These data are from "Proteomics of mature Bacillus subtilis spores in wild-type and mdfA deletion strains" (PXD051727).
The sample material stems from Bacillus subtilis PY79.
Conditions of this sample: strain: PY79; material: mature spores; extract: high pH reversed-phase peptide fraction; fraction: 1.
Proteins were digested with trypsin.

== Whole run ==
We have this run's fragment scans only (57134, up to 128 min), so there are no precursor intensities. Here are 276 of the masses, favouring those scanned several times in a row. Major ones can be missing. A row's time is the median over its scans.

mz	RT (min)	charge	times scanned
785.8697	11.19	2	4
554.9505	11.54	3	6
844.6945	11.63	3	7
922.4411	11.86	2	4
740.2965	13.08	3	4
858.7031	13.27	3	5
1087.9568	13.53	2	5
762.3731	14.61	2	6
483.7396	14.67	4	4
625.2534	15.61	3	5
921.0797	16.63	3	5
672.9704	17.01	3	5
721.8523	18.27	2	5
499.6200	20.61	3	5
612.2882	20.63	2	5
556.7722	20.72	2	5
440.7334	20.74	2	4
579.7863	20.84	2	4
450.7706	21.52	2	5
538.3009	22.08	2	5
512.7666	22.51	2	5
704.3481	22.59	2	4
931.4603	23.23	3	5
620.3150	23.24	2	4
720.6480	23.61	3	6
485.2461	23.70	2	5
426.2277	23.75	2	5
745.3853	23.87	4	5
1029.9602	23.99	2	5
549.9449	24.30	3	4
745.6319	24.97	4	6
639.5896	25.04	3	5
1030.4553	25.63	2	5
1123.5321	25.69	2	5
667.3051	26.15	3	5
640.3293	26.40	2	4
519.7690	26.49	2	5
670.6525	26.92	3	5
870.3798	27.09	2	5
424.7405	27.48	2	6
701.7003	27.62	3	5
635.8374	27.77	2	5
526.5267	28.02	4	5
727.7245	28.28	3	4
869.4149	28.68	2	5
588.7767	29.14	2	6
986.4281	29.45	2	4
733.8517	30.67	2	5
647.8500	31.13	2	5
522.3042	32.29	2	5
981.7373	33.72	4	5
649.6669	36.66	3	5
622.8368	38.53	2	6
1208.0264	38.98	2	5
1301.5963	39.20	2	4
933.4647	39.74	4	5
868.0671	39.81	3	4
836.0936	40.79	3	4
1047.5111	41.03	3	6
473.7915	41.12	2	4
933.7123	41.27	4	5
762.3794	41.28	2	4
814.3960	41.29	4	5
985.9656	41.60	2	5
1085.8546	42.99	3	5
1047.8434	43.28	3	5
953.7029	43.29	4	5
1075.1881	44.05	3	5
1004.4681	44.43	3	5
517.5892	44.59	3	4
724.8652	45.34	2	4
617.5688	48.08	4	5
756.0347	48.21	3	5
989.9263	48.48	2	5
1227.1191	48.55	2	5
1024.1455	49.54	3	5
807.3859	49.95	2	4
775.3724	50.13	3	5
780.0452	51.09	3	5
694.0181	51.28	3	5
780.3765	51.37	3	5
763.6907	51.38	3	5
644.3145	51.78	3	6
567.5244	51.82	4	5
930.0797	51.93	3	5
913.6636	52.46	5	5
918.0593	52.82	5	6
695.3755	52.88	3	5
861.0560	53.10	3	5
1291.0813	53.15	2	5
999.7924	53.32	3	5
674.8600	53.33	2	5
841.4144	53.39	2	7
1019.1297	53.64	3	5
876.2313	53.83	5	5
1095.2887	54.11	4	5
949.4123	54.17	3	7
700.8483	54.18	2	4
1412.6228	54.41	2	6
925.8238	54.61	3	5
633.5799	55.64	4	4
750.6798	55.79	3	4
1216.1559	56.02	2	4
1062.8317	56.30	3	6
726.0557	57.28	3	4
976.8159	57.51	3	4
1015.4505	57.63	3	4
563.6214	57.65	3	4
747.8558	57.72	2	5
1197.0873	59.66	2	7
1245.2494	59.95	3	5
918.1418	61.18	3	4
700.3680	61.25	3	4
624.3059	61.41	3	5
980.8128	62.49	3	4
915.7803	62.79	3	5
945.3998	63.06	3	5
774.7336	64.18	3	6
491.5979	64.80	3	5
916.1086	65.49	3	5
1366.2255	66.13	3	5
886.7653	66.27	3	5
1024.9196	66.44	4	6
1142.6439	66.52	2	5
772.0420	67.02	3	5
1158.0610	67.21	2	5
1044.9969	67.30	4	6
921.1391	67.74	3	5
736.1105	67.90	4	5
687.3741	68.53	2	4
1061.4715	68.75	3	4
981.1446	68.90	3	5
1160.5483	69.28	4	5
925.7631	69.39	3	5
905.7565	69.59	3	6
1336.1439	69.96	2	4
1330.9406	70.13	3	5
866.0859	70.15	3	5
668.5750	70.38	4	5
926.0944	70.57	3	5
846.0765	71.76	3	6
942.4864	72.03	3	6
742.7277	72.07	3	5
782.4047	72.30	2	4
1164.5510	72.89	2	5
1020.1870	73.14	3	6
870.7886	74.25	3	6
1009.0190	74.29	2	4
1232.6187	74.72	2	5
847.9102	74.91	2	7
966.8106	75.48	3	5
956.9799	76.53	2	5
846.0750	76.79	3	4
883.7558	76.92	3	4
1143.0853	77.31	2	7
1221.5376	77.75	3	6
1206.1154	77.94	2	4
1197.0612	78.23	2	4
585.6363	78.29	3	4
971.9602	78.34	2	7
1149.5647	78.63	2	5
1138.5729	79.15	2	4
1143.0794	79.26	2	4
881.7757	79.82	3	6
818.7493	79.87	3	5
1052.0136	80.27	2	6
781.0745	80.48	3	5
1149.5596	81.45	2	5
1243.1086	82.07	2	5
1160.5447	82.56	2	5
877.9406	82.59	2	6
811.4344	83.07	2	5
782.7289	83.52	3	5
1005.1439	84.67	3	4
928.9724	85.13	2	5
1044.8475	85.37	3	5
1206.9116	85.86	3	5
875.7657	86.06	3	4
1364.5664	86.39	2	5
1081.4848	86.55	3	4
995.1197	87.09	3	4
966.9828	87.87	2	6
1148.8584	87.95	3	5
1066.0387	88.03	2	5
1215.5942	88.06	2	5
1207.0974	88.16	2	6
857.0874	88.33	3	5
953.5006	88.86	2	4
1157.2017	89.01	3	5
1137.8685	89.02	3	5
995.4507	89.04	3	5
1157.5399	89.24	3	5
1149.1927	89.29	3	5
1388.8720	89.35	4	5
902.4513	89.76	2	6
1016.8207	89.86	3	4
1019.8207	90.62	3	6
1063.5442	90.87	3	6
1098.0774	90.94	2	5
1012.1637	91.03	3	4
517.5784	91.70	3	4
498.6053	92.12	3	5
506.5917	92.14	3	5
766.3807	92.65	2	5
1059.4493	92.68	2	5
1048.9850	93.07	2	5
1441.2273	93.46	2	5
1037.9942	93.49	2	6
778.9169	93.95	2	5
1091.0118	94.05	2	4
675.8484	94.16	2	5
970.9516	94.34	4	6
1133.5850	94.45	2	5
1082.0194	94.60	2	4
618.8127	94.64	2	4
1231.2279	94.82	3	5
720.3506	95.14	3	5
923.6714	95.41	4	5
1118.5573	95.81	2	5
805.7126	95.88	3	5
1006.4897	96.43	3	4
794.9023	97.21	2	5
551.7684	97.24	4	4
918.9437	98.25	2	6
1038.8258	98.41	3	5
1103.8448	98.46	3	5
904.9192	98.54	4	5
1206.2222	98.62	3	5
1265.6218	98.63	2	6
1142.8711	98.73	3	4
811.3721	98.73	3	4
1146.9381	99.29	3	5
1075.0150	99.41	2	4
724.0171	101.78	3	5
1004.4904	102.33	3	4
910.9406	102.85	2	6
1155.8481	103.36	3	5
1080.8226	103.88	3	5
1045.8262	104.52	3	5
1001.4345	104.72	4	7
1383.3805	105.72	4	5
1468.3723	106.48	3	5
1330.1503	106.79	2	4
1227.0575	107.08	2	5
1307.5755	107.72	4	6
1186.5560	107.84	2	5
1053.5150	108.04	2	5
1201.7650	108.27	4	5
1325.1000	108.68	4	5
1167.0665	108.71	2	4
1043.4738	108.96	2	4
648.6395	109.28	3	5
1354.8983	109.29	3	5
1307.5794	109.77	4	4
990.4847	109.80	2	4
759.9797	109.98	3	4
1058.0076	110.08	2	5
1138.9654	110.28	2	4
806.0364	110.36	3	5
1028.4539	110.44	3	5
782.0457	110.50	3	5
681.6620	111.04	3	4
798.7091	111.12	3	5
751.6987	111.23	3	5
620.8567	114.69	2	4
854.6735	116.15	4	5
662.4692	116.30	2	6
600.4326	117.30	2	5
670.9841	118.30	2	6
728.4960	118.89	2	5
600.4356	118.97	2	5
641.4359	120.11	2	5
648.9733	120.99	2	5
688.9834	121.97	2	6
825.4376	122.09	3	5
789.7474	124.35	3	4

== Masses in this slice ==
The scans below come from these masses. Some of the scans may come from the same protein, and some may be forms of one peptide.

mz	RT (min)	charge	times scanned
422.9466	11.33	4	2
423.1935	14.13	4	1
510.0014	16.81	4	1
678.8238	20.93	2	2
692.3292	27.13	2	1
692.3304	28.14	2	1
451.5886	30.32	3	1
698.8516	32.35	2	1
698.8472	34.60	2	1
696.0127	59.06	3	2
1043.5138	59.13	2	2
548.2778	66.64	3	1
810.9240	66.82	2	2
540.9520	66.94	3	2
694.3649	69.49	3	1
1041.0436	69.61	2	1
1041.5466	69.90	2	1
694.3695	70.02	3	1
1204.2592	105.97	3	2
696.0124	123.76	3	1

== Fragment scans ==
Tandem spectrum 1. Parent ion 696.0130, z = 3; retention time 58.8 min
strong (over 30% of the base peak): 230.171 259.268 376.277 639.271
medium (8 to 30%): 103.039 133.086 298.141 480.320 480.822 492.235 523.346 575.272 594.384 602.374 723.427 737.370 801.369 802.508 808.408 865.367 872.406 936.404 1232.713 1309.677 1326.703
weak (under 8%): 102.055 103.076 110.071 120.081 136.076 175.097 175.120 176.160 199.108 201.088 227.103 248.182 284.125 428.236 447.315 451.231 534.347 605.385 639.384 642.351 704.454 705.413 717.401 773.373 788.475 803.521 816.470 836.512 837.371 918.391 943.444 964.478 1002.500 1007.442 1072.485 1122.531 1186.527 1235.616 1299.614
Likeliest peptide: (tmt)-M(ox)DM(ox)PEAAENLEAFK(tmt)
Assignment confidence: 99%
Protein: GTPase Obg (obg, P20964)
Assigned peaks: 102.06 is E immonium, 120.08 is F immonium, 230.17 is cleaved tag, 298.14 is PEA internal, 376.28 is y1+, 428.24 is b2-CH4SO+, 492.24 is b2+, 523.35 is y2+, 575.27 is b3-CH4SO+, 594.38 is y3+, 639.27 is b3+, 705.41 is y4-H2O+, 723.43 is y4+, 801.37 is b5-CH4SO+, 836.51 is y5+, 837.37 is a5+, 865.37 is b5+, 872.41 is b6-CH4SO+, 918.39 is b6-H2O+, 936.40 is b6+, 943.44 is b7-CH4SO+, 1007.44 is b7+, 1072.49 is b8-CH4SO+, 1186.53 is b9-CH4SO+, 1299.61 is b10-CH4SO+

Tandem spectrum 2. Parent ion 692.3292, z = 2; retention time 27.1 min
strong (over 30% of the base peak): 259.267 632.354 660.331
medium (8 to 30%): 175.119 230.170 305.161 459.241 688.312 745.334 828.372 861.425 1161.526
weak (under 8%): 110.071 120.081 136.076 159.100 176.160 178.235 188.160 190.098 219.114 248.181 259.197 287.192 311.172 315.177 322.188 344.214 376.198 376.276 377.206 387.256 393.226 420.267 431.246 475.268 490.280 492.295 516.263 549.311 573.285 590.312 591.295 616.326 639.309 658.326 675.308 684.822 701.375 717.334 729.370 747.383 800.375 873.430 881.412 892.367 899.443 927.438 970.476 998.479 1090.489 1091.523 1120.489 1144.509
Likeliest peptide: (tmt)-GGDGGN(deam)GM(ox)VAFR
Assignment confidence: 99%
Protein: GTPase Obg (obg, P20964)
Assigned peaks: 120.08 is F immonium, 175.12 is y1+, 230.17 is cleaved tag, 259.20 is a1+, 287.19 is b1+, 305.16 is y2-NH3+, 322.19 is y2+, 344.21 is b2+, 376.20 is y3-NH3+, 393.23 is y3+, 431.25 is a3+, 459.24 is b3+, 475.27 is y4-NH3+, 492.30 is y4+, 516.26 is b4+, 573.29 is b5+, 632.35 is y6-CH4SO+, 660.33 is precursor-CH4SO++, 688.31 is b6+, 717.33 is a7+, 745.33 is b7+, 747.38 is y7-CH4SO+, 828.37 is b8-CH4SO+, 861.43 is y9-CH4SO+, 892.37 is b8+, 927.44 is b9-CH4SO+, 998.48 is b10-CH4SO+

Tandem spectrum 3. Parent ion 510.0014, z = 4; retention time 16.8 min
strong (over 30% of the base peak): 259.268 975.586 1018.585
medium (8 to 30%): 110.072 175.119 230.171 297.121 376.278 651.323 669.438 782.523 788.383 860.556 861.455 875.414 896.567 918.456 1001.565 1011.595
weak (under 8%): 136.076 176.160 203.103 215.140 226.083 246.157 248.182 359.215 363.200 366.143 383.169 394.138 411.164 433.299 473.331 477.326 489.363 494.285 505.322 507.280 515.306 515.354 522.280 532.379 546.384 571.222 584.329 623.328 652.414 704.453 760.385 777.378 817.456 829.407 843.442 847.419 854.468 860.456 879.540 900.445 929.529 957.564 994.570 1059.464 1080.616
Likeliest peptide: (tmt)-EYEHSC(triox)DNLHRK(tmt)
Assignment confidence: 90%
Protein: UPF0111 protein YkaA (ykaA, O34454)
Assigned peaks: 110.07 is H immonium, 136.08 is Y immonium, 230.17 is cleaved tag, 359.22 is b1+, 376.28 is y1+, 494.29 is a2+, 515.35 is y2-NH3+, 522.28 is b2+, 532.38 is y2+, 571.22 is b7++, 623.33 is a3+, 651.32 is b3+, 652.41 is y3-NH3+, 669.44 is y3+, 760.39 is a4+, 782.52 is y4+, 788.38 is b4+, 847.42 is a5+, 875.41 is b5+, 879.54 is y5-NH3+, 896.57 is y5+, 994.57 is y6-NH3+, 1011.60 is y6+

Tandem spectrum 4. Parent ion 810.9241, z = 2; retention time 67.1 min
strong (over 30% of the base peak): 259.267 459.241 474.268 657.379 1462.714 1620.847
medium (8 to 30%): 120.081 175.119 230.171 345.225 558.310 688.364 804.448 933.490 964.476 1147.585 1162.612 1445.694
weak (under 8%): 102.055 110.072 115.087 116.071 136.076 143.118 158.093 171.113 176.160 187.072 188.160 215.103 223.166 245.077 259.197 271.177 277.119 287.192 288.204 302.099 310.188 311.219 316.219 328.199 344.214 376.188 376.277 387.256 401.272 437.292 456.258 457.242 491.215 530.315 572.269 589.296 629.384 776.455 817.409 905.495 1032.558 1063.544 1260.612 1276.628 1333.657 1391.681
Likeliest peptide: (tmt)-GGDVVFEVDEGLR
Assignment confidence: 99%
Protein: GTPase Obg (obg, P20964)
Assigned peaks: 102.06 is E immonium, 120.08 is F immonium, 143.12 is GL-CO internal, 158.09 is y1-NH3+, 171.11 is GL internal, 175.12 is y1+, 187.07 is EG internal, 215.10 is DV internal, 230.17 is cleaved tag, 245.08 is DE internal, 259.20 is a1+, 271.18 is y2-NH3+, 277.12 is FE internal, 287.19 is b1+, 288.20 is y2+, 302.10 is DEG internal, 316.22 is a2+, 328.20 is y3-NH3+, 344.21 is b2+, 345.23 is y3+, 376.19 is VFE internal, 456.26 is y4-H2O+, 457.24 is y4-NH3+, 459.24 is b3+, 474.27 is y4+, 491.22 is FEVD internal, 530.32 is a4+, 558.31 is b4+, 572.27 is y5-NH3+, 589.30 is y5+, 629.38 is a5+, 657.38 is b5+, 688.36 is y6+, 776.46 is a6+, 804.45 is b6+, 817.41 is y7+, 905.50 is a7+, 933.49 is b7+, 964.48 is y8+, 1032.56 is b8+, 1063.54 is y9+, 1147.59 is b9+, 1162.61 is y10+, 1260.61 is y11-NH3+, 1276.63 is b10+, 1333.66 is b11+, 1620.85 is precursor+

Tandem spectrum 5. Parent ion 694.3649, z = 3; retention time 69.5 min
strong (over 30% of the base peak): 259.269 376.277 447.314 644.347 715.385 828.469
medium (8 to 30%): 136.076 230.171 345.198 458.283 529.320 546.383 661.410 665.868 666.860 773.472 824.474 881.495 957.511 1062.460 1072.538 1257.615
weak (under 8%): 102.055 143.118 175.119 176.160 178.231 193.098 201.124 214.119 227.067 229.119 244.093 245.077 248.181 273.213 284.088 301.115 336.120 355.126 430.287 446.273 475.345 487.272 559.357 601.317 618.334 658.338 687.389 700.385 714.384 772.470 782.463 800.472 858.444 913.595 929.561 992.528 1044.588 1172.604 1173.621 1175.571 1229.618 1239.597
Likeliest peptide: (tmt)-DIADAIEDQGYDVAK(tmt)
Assignment confidence: 99%
Protein: Copper chaperone CopZ (copZ, O32221)
Assigned peaks: 102.06 is E immonium, 136.08 is Y immonium, 227.07 is ED-H2O internal, 230.17 is cleaved tag, 244.09 is DQ internal, 245.08 is ED internal, 301.12 is DQG internal, 336.12 is GYD internal, 345.20 is b1+, 376.28 is y1+, 430.29 is a2+, 447.31 is y2+, 458.28 is b2+, 529.32 is b3+, 546.38 is y3+, 644.35 is b4+, 661.41 is y4+, 687.39 is a5+, 715.39 is b5+, 800.47 is a6+, 824.47 is y5+, 828.47 is b6+, 881.50 is y6+, 957.51 is b7+, 992.53 is y7-NH3+, 1072.54 is b8+, 1229.62 is a10+, 1257.62 is b10+

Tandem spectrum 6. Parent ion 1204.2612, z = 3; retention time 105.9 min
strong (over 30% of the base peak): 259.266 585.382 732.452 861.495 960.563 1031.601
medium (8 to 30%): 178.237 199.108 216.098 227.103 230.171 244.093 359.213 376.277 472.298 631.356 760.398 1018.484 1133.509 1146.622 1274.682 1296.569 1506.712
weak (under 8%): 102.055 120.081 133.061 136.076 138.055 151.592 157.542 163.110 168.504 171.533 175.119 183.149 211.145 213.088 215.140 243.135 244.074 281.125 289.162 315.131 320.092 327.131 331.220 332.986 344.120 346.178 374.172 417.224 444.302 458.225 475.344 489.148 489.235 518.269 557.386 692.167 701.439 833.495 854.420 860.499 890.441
Likeliest peptide: (tmt)-ELLFEVAN(deam)QLENTPEFPLYDEEELTQNR
Assignment confidence: 90%
Protein: GTPase Obg (obg, P20964)
Assigned peaks: 102.06 is E immonium, 120.08 is F immonium, 136.08 is Y immonium, 175.12 is y1+, 183.15 is PL-CO internal, 199.11 is TP internal, 211.15 is PL internal, 215.14 is LT internal, 216.10 is NT internal, 227.10 is PE internal, 230.17 is cleaved tag, 243.14 is LE internal, 244.09 is N(deam)Q internal, 289.16 is y2+, 315.13 is AN(deam)Q internal, 331.22 is a1+, 359.21 is b1+, 374.17 is PEF internal, 417.22 is y3+, 444.30 is a2+, 458.23 is LENT internal, 472.30 is b2+, 489.24 is PLYD internal, 518.27 is y4+, 557.39 is a3+, 585.38 is b3+, 631.36 is y5+, 732.45 is b4+, 760.40 is y6+, 833.50 is a5+, 861.50 is b5+, 960.56 is b6+, 1018.48 is y8+, 1031.60 is b7+, 1133.51 is y9+, 1146.62 is b8+, 1274.68 is b9+, 1296.57 is y10+, 1506.71 is y12+

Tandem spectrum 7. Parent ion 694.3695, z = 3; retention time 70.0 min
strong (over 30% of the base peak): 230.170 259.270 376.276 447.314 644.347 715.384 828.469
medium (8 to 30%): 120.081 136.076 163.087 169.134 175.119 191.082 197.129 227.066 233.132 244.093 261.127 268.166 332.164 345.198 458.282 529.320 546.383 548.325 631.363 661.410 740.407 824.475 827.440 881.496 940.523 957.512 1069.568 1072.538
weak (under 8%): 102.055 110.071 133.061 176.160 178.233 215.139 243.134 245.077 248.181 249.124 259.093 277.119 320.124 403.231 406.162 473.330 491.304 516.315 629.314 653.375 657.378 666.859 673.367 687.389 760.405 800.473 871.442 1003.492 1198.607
The same precursor as scan 5. The peaks in common include that scan's b7+, b8+, y1+, y2+, y3+, y4+, y5+ and y6+.
Likeliest peptide: (tmt)-DIADAIEDQGYDVAK(tmt)
Assignment confidence: 90%
Protein: Copper chaperone CopZ (copZ, O32221)
Assigned peaks: 102.06 is E immonium, 136.08 is Y immonium, 215.14 is IE-CO internal, 227.07 is ED-H2O internal, 230.17 is cleaved tag, 243.13 is IE internal, 244.09 is DQ internal, 245.08 is ED internal, 345.20 is b1+, 376.28 is y1+, 447.31 is y2+, 458.28 is b2+, 529.32 is b3+, 546.38 is y3+, 644.35 is b4+, 661.41 is y4+, 687.39 is a5+, 715.38 is b5+, 800.47 is a6+, 824.48 is y5+, 828.47 is b6+, 881.50 is y6+, 957.51 is b7+, 1072.54 is b8+

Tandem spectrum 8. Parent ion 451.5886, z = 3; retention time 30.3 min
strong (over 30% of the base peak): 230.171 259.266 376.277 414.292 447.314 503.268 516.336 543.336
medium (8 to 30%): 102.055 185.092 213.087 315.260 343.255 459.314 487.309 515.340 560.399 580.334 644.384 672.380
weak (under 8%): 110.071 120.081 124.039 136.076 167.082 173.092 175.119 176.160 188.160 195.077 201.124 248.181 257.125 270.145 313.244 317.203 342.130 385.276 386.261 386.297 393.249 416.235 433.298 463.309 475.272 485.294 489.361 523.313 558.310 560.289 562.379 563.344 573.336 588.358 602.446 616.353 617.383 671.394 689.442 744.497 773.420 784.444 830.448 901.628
Likeliest peptide: (tmt)-IAEETGM(ox)K(tmt)
Assignment confidence: 99%
Protein: Ribonuclease J2 (rnjB, O31760)
Assigned peaks: 102.06 is E immonium, 230.17 is cleaved tag, 315.26 is a1+, 343.26 is b1+, 376.28 is y1+, 386.30 is a2+, 414.29 is b2+, 459.31 is y2-CH4SO+, 515.34 is a3+, 516.34 is y3-CH4SO+, 523.31 is y2+, 543.34 is b3+, 580.33 is y3+, 617.38 is y4-CH4SO+, 644.38 is a4+, 672.38 is b4+, 773.42 is b5+, 830.45 is b6+

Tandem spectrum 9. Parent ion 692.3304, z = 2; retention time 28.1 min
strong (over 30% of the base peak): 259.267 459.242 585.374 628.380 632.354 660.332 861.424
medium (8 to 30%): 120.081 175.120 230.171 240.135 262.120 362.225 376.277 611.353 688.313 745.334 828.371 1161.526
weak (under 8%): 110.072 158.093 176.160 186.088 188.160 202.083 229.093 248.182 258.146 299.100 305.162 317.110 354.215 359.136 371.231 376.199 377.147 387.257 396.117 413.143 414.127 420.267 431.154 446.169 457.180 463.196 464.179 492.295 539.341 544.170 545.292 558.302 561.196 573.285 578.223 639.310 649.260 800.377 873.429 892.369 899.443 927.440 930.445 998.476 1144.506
Same precursor as scan 2. The peaks in common include scan 2's b3+, b5+, b6+, b7+, b8+, y1+ and y4+.
Likeliest peptide: (tmt)-GGDGGN(deam)GM(ox)VAFR
Assignment confidence: 99%
Protein: GTPase Obg (obg, P20964)
Assigned peaks: 120.08 is F immonium, 158.09 is y1-NH3+, 175.12 is y1+, 230.17 is cleaved tag, 305.16 is y2-NH3+, 376.20 is y3-NH3+, 459.24 is b3+, 492.30 is y4+, 545.29 is a5+, 573.29 is b5+, 632.35 is y6-CH4SO+, 660.33 is precursor-CH4SO++, 688.31 is b6+, 745.33 is b7+, 828.37 is b8-CH4SO+, 861.42 is y9-CH4SO+, 892.37 is b8+, 927.44 is b9-CH4SO+, 998.48 is b10-CH4SO+

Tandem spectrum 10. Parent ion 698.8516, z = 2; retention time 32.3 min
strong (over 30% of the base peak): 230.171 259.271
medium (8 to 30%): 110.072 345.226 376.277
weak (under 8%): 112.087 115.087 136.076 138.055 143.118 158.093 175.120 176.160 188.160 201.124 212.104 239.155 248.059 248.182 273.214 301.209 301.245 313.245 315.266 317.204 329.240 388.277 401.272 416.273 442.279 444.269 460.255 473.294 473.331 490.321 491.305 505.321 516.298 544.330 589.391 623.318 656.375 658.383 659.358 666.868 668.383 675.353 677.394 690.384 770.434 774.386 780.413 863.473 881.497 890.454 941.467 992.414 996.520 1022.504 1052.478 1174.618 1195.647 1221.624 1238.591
Likeliest peptide: (tmt)-SVQDDYN(deam)GIR
Assignment confidence: 90%
Protein: Na(+)/H(+) antiporter subunit G (mrpG, O05227)
Assigned peaks: 112.09 is R-NH3 immonium, 136.08 is Y immonium, 158.09 is y1-NH3+, 175.12 is y1+, 230.17 is cleaved tag, 317.20 is b1+, 345.23 is y3+, 388.28 is a2+, 416.27 is b2+, 460.26 is y4+, 544.33 is b3+, 623.32 is y5+, 659.36 is b4+, 774.39 is b5+, 1052.48 is b7+

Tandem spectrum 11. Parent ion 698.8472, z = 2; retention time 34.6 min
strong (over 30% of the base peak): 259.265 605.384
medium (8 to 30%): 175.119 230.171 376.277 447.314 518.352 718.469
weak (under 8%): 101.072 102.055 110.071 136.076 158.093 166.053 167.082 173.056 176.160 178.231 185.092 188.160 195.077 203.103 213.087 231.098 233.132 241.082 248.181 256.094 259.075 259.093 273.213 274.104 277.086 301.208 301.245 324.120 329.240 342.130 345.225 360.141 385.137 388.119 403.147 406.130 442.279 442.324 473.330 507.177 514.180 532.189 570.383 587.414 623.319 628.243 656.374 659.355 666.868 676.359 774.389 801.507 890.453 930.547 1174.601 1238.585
Likeliest peptide: (tmt)-SVQDDYN(deam)GIR
Assignment confidence: 35%
Protein: Na(+)/H(+) antiporter subunit G (mrpG, O05227), if the peptide is right
Assigned peaks: 101.07 is Q immonium, 136.08 is Y immonium, 158.09 is y1-NH3+, 175.12 is y1+, 230.17 is cleaved tag, 345.23 is y3+, 623.32 is y5+, 659.36 is b4+, 774.39 is b5+

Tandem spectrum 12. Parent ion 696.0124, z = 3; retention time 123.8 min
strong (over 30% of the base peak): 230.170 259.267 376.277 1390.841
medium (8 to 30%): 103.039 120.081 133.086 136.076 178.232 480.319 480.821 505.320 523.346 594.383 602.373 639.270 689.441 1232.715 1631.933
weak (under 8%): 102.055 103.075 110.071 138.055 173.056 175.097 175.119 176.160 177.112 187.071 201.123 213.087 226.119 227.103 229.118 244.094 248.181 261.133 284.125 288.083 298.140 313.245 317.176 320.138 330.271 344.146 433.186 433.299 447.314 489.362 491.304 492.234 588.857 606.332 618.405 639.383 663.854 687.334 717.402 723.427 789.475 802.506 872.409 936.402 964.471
Same precursor as scan 1, but 65 min later. The peaks in common include scan 1's b2+, b3+, b6+, y1+, y2+, y3+ and y4+.
Likeliest peptide: (tmt)-M(ox)DM(ox)PEAAENLEAFK(tmt)
Assignment confidence: 99%
Protein: GTPase Obg (obg, P20964)
Assigned peaks: 102.06 is E immonium, 120.08 is F immonium, 230.17 is cleaved tag, 376.28 is y1+, 492.23 is b2+, 523.35 is y2+, 594.38 is y3+, 639.27 is b3+, 723.43 is y4+, 872.41 is b6-CH4SO+, 936.40 is b6+

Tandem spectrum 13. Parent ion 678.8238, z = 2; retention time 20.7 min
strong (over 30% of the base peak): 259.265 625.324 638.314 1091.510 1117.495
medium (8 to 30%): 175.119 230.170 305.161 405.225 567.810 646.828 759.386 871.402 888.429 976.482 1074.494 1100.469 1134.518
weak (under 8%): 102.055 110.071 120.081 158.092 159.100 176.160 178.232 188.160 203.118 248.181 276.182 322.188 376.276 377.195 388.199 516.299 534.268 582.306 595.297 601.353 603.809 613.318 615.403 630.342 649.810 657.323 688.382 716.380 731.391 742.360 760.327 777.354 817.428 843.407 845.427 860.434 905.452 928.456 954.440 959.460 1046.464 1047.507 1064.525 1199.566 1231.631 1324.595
Likeliest peptide: no reliable match

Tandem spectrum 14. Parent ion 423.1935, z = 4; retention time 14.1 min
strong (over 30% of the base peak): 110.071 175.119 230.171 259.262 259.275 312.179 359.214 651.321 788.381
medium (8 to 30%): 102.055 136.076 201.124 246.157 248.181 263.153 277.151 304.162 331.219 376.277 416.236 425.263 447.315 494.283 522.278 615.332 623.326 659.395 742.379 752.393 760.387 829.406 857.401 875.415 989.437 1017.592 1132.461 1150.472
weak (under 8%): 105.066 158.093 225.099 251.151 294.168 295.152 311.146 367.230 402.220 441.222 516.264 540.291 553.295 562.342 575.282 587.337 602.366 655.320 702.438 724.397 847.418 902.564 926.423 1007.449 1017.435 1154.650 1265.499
Compared with scan 3, the neutral mass is about 347.23 Da lighter. Recurring here: scan 3's b1+, b2+, b3+, b4+ and b5+.
Likeliest peptide: (tmt)-EYEHSC(cam)DN(deam)LHR
Assignment confidence: 99%
Protein: UPF0111 protein YkaA (ykaA, O34454)
Assigned peaks: 102.06 is E immonium, 110.07 is H immonium, 136.08 is Y immonium, 158.09 is y1-NH3+, 175.12 is y1+, 225.10 is HS internal, 230.17 is cleaved tag, 251.15 is LH internal, 294.17 is y2-H2O+, 295.15 is y2-NH3+, 312.18 is y2+, 331.22 is a1+, 359.21 is b1+, 425.26 is y3+, 494.28 is a2+, 522.28 is b2+, 540.29 is y4+, 623.33 is a3+, 651.32 is b3+, 655.32 is y5+, 760.39 is a4+, 788.38 is b4+, 847.42 is a5+, 857.40 is b5-H2O+, 875.42 is b5+, 1017.44 is b6-H2O+, 1132.46 is b7-H2O+, 1150.47 is b7+, 1265.50 is b8+

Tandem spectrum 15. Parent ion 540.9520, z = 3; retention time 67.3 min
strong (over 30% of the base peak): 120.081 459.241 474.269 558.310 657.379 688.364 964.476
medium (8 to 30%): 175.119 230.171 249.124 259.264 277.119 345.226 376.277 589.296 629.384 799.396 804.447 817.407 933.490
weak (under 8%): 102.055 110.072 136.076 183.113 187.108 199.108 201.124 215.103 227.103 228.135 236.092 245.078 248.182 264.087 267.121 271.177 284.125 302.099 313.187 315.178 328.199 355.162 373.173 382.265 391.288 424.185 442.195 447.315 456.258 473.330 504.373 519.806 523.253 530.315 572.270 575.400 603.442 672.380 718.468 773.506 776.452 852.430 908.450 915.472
Same neutral mass as scan 4, at another charge and at about the same time. The peaks in common include that scan's b7+, y1+, y3+, y4+, y5+, y6+, y7+ and y8+.
Likeliest peptide: (tmt)-GGDVVFEVDEGLR
Assignment confidence: 99%
Protein: GTPase Obg (obg, P20964)
Assigned peaks: 102.06 is E immonium, 120.08 is F immonium, 175.12 is y1+, 187.11 is DV-CO internal, 215.10 is DV internal, 230.17 is cleaved tag, 245.08 is DE internal, 249.12 is FE-CO internal, 271.18 is y2-NH3+, 277.12 is FE internal, 302.10 is DEG internal, 328.20 is y3-NH3+, 345.23 is y3+, 456.26 is y4-H2O+, 459.24 is b3+, 474.27 is y4+, 530.32 is a4+, 558.31 is b4+, 572.27 is y5-NH3+, 589.30 is y5+, 629.38 is a5+, 657.38 is b5+, 688.36 is y6+, 776.45 is a6+, 799.40 is y7-H2O+, 804.45 is b6+, 817.41 is y7+, 915.47 is b7-H2O+, 933.49 is b7+, 964.48 is y8+

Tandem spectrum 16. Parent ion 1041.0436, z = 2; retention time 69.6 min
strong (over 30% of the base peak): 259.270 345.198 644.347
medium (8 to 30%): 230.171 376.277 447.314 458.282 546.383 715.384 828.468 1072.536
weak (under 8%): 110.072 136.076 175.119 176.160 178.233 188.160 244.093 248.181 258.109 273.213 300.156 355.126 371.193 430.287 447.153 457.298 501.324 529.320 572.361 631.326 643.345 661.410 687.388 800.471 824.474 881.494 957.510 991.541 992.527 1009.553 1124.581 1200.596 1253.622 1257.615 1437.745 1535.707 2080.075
Same neutral mass as scan 5, at another charge and at about the same time. The peaks in common include scan 5's b8+, b10+, y1+, y2+, y3+, y4+, y5+ and y6+.
Likeliest peptide: (tmt)-DIADAIEDQGYDVAK(tmt)
Assignment confidence: 99%
Protein: Copper chaperone CopZ (copZ, O32221)
Assigned peaks: 136.08 is Y immonium, 230.17 is cleaved tag, 244.09 is DQ internal, 258.11 is ADA internal, 300.16 is IAD internal, 345.20 is b1+, 371.19 is IADA internal, 376.28 is y1+, 430.29 is a2+, 447.31 is y2+, 458.28 is b2+, 501.32 is a3+, 529.32 is b3+, 546.38 is y3+, 644.35 is b4+, 661.41 is y4+, 687.39 is a5+, 715.38 is b5+, 800.47 is a6+, 824.47 is y5+, 828.47 is b6+, 881.49 is y6+, 957.51 is b7+, 991.54 is y7-H2O+, 992.53 is y7-NH3+, 1009.55 is y7+, 1072.54 is b8+, 1124.58 is y8+, 1200.60 is b9+, 1253.62 is y9+, 1257.62 is b10+, 1437.75 is y11+, 1535.71 is b12+

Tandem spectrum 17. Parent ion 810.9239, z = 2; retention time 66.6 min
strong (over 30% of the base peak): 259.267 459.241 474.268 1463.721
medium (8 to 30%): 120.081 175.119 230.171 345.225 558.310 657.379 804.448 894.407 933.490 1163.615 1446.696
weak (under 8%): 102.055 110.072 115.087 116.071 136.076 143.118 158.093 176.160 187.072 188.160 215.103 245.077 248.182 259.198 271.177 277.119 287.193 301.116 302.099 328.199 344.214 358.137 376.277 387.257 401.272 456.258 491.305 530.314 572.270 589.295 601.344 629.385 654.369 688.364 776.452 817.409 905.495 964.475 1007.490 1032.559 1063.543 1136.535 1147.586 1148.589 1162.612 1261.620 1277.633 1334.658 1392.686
Same precursor as scan 4. Shared peaks include that scan's y3+, y4+, y5+, y6+, y7+, y8+, y9+ and y10+.
Likeliest peptide: (tmt)-GGDVVFEVDEGLR
Assignment confidence: 99%
Protein: GTPase Obg (obg, P20964)
Assigned peaks: 102.06 is E immonium, 120.08 is F immonium, 158.09 is y1-NH3+, 175.12 is y1+, 187.07 is EG internal, 215.10 is DV internal, 230.17 is cleaved tag, 245.08 is DE internal, 259.20 is a1+, 271.18 is y2-NH3+, 277.12 is FE internal, 287.19 is b1+, 302.10 is DEG internal, 328.20 is y3-NH3+, 344.21 is b2+, 345.23 is y3+, 456.26 is y4-H2O+, 459.24 is b3+, 474.27 is y4+, 530.31 is a4+, 558.31 is b4+, 572.27 is y5-NH3+, 589.30 is y5+, 629.39 is a5+, 657.38 is b5+, 688.36 is y6+, 776.45 is a6+, 804.45 is b6+, 817.41 is y7+, 905.50 is a7+, 933.49 is b7+, 964.48 is y8+, 1032.56 is b8+, 1063.54 is y9+, 1147.59 is b9+, 1148.59 is b9+ isotope, 1162.61 is y10+, 1277.63 is y11+, 1334.66 is y12+

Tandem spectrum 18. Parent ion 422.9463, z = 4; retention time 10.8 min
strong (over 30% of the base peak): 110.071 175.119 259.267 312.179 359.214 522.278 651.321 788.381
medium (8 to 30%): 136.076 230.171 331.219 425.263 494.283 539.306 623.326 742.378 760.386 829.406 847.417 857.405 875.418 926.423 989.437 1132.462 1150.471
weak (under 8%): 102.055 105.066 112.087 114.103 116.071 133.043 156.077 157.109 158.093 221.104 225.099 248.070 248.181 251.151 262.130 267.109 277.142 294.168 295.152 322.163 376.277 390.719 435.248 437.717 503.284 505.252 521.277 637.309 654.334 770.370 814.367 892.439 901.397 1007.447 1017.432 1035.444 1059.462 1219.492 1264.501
Compared with scan 14, this peptide measures about 0.99 Da lighter. Recurring here: scan 14's b2+, b3+, b4+, b5+, b7+, y1+, y2+ and y3+. Moved by the same mass: that scan's y4+ to 539.31, y5+ to 654.33.
Likeliest peptide: (tmt)-EYEHSC(cam)DNLHR
Assignment confidence: 99%
Protein: UPF0111 protein YkaA (ykaA, O34454)
Assigned peaks: 102.06 is E immonium, 110.07 is H immonium, 112.09 is R-NH3 immonium, 133.04 is C(cam) immonium, 136.08 is Y immonium, 157.11 is y1-H2O+, 158.09 is y1-NH3+, 175.12 is y1+, 225.10 is HS internal, 230.17 is cleaved tag, 248.07 is SC(cam) internal, 251.15 is LH internal, 267.11 is EH internal, 294.17 is y2-H2O+, 295.15 is y2-NH3+, 312.18 is y2+, 331.22 is a1+, 359.21 is b1+, 425.26 is y3+, 494.28 is a2+, 522.28 is b2+, 539.31 is y4+, 623.33 is a3+, 637.31 is y5-NH3+, 651.32 is b3+, 654.33 is y5+, 760.39 is a4+, 770.37 is b4-H2O+, 788.38 is b4+, 814.37 is y6+, 847.42 is a5+, 857.41 is b5-H2O+, 875.42 is b5+, 901.40 is y7+, 1007.45 is a6+, 1017.43 is b6-H2O+, 1035.44 is b6+, 1132.46 is b7-H2O+, 1150.47 is b7+

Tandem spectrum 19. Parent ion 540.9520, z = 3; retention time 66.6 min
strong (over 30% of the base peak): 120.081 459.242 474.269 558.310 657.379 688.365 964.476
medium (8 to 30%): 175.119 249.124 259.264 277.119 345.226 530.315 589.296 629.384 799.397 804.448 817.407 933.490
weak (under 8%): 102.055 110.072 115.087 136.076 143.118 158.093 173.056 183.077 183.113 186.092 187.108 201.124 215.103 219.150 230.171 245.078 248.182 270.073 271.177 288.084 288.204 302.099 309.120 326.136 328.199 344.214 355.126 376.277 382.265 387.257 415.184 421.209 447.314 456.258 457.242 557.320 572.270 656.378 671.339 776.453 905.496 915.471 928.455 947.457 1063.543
The same precursor as scan 15. Recurring here: that scan's b7+, y1+, y3+, y4+, y5+, y6+, y7+ and y8+.
Likeliest peptide: (tmt)-GGDVVFEVDEGLR
Assignment confidence: 99%
Protein: GTPase Obg (obg, P20964)
Assigned peaks: 102.06 is E immonium, 120.08 is F immonium, 158.09 is y1-NH3+, 173.06 is GD internal, 175.12 is y1+, 187.11 is DV-CO internal, 215.10 is DV internal, 230.17 is cleaved tag, 245.08 is DE internal, 249.12 is FE-CO internal, 271.18 is y2-NH3+, 277.12 is FE internal, 288.20 is y2+, 302.10 is DEG internal, 328.20 is y3-NH3+, 344.21 is b2+, 345.23 is y3+, 415.18 is DEGL internal, 456.26 is y4-H2O+, 457.24 is y4-NH3+, 459.24 is b3+, 474.27 is y4+, 530.32 is a4+, 558.31 is b4+, 572.27 is y5-NH3+, 589.30 is y5+, 629.38 is a5+, 657.38 is b5+, 671.34 is y6-NH3+, 688.37 is y6+, 776.45 is a6+, 799.40 is y7-H2O+, 804.45 is b6+, 817.41 is y7+, 905.50 is a7+, 933.49 is b7+, 947.46 is y8-NH3+, 964.48 is y8+, 1063.54 is y9+

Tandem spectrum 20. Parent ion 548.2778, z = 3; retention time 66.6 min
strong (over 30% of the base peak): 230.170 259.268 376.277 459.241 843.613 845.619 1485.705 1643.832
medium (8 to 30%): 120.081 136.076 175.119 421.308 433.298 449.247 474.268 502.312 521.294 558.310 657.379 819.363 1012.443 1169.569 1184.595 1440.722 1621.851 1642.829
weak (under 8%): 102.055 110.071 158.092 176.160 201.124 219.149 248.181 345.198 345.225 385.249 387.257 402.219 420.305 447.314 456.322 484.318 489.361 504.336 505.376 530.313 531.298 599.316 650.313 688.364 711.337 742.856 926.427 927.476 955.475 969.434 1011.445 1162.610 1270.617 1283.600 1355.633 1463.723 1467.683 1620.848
Compared with scan 15, the neutral mass is about 21.98 Da heavier. Recurring here: scan 15's b3+, b4+, b5+, y1+, y3+, y4+ and y6+. Moved by the same mass: that scan's b7+ to 955.48.
Likeliest peptide: (tmt)-GGDVVFEVDEGLR, carrying a sodium ion in place of a proton (+21.982 Da) at an undetermined site
Assignment confidence: 90%
Protein: GTPase Obg (obg, P20964)
Assigned peaks: 102.06 is E immonium, 120.08 is F immonium, 158.09 is y1-NH3+, 175.12 is y1+, 230.17 is cleaved tag, 345.23 is y3+, 459.24 is b3+, 474.27 is y4+, 530.31 is a4+, 558.31 is b4+, 650.31 is y11++, 657.38 is b5+, 688.36 is y6+, 927.48 is a7+, 955.48 is b7+, 969.43 is y8-NH3+, 1169.57 is b9+, 1184.60 is y10+, 1355.63 is b11+, 1642.83 is precursor+

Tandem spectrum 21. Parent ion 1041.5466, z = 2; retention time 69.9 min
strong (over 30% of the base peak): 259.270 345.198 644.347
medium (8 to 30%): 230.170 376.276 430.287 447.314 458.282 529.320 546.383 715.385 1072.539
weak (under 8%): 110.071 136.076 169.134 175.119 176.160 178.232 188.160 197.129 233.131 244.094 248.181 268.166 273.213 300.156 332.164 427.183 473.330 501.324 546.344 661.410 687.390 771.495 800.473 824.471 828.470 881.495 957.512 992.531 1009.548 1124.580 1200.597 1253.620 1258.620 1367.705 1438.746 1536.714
Likeliest peptide: (tmt)-DIADAIEDQGYDVAK(tmt) via the M+1 peak
Assignment confidence: 99%
Protein: Copper chaperone CopZ (copZ, O32221)
Assigned peaks: 136.08 is Y immonium, 230.17 is cleaved tag, 244.09 is DQ internal, 300.16 is IAD internal, 345.20 is b1+, 376.28 is y1+, 430.29 is a2+, 447.31 is y2+, 458.28 is b2+, 501.32 is a3+, 529.32 is b3+, 546.38 is y3+, 644.35 is b4+, 661.41 is y4+, 687.39 is a5+, 715.39 is b5+, 800.47 is a6+, 824.47 is y5+, 828.47 is b6+, 881.50 is y6+, 957.51 is b7+, 992.53 is y7-NH3+, 1009.55 is y7+, 1072.54 is b8+, 1124.58 is y8+, 1200.60 is b9+, 1253.62 is y9+

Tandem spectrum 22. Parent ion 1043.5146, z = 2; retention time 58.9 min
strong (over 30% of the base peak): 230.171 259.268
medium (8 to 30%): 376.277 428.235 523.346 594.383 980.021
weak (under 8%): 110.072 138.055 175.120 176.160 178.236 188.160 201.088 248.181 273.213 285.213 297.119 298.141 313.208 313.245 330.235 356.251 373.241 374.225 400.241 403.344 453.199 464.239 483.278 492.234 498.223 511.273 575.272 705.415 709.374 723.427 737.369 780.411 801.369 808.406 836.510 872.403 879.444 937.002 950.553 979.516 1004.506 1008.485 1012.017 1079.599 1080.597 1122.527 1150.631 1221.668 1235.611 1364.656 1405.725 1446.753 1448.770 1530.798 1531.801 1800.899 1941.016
The same neutral mass as scan 12, in a different charge state, but 65 min earlier. The peaks in common include that scan's b2+, y1+, y2+, y3+ and y4+.
Likeliest peptide: (tmt)-M(ox)DM(ox)PEAAENLEAFK(tmt)
Assignment confidence: 99%
Protein: GTPase Obg (obg, P20964)
Assigned peaks: 230.17 is cleaved tag, 298.14 is PEA internal, 376.28 is y1+, 428.24 is b2-CH4SO+, 464.24 is a2+, 492.23 is b2+, 498.22 is PEAAE internal, 523.35 is y2+, 575.27 is b3-CH4SO+, 594.38 is y3+, 705.42 is y4-H2O+, 723.43 is y4+, 801.37 is b5-CH4SO+, 836.51 is y5+, 872.40 is b6-CH4SO+, 950.55 is y6+, 1079.60 is y7+, 1150.63 is y8+, 1221.67 is y9+, 1530.80 is y12-CH4SO+, 1531.80 is y12-CH4SO+ isotope

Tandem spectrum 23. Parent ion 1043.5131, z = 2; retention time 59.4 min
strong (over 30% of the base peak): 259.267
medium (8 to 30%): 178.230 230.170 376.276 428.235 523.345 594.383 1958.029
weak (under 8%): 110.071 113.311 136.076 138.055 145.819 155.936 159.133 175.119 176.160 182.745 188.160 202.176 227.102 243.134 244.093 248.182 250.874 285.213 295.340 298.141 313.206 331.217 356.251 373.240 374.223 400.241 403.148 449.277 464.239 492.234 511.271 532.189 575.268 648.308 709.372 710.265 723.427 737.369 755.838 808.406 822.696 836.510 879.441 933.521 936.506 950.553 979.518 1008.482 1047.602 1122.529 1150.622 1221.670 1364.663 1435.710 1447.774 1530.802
The same precursor as scan 22. Recurring here: that scan's b2+, y1+, y2+, y3+, y4+, y5+, y6+ and y9+.
Likeliest peptide: (tmt)-M(ox)DM(ox)PEAAENLEAFK(tmt)
Assignment confidence: 99%
Protein: GTPase Obg (obg, P20964)
Assigned peaks: 230.17 is cleaved tag, 376.28 is y1+, 428.24 is b2-CH4SO+, 464.24 is a2+, 492.23 is b2+, 523.35 is y2+, 575.27 is b3-CH4SO+, 594.38 is y3+, 723.43 is y4+, 836.51 is y5+, 933.52 is y6-NH3+, 950.55 is y6+, 1221.67 is y9+, 1447.77 is y11+, 1530.80 is y12-CH4SO+

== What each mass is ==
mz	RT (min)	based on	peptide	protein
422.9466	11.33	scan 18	(tmt)-EYEHSC(cam)DNLHR	ykaA
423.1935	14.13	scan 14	(tmt)-EYEHSC(cam)DN(deam)LHR	ykaA
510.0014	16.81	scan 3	(tmt)-EYEHSC(triox)DNLHRK(tmt)	ykaA
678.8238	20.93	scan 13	unknown	-
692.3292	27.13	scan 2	(tmt)-GGDGGN(deam)GM(ox)VAFR	obg
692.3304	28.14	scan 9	(tmt)-GGDGGN(deam)GM(ox)VAFR	obg
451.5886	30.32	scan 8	(tmt)-IAEETGM(ox)K(tmt)	rnjB
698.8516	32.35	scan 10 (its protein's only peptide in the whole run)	(tmt)-SVQDDYN(deam)GIR	mrpG (rests on one peptide)
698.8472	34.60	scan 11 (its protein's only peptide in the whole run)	(tmt)-SVQDDYN(deam)GIR (only a guess)	mrpG, if the peptide is right (rests on one peptide)
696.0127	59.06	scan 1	(tmt)-M(ox)DM(ox)PEAAENLEAFK(tmt)	obg
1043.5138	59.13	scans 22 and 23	(tmt)-M(ox)DM(ox)PEAAENLEAFK(tmt)	obg
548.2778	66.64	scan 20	(tmt)-GGDVVFEVDEGLR + a sodium ion in place of a proton (+21.982 Da) (site open)	obg
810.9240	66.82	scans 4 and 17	(tmt)-GGDVVFEVDEGLR	obg
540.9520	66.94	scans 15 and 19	(tmt)-GGDVVFEVDEGLR	obg
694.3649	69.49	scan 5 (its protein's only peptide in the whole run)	(tmt)-DIADAIEDQGYDVAK(tmt)	copZ (rests on one peptide)
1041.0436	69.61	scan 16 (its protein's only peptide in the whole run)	(tmt)-DIADAIEDQGYDVAK(tmt)	copZ (rests on one peptide)
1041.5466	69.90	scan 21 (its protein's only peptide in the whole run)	(tmt)-DIADAIEDQGYDVAK(tmt) via the M+1 peak	copZ (rests on one peptide)
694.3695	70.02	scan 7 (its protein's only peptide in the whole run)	(tmt)-DIADAIEDQGYDVAK(tmt)	copZ (rests on one peptide)
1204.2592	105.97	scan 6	(tmt)-ELLFEVAN(deam)QLENTPEFPLYDEEELTQNR	obg
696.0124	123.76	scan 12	(tmt)-M(ox)DM(ox)PEAAENLEAFK(tmt)	obg

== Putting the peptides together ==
- Scans 1, 2, 4, 6, 9, 12, 15, 17, 19, 20, 22 and 23: 4 peptides of GTPase Obg (obg, P20964). These scans cover residues 12-23, 41-53, 284-297 and 319-346 of its 428 residues.
- Scans 3, 14 and 18: 2 peptides of UPF0111 protein YkaA (ykaA, O34454). These scans cover residues 147-158 of its 205 residues.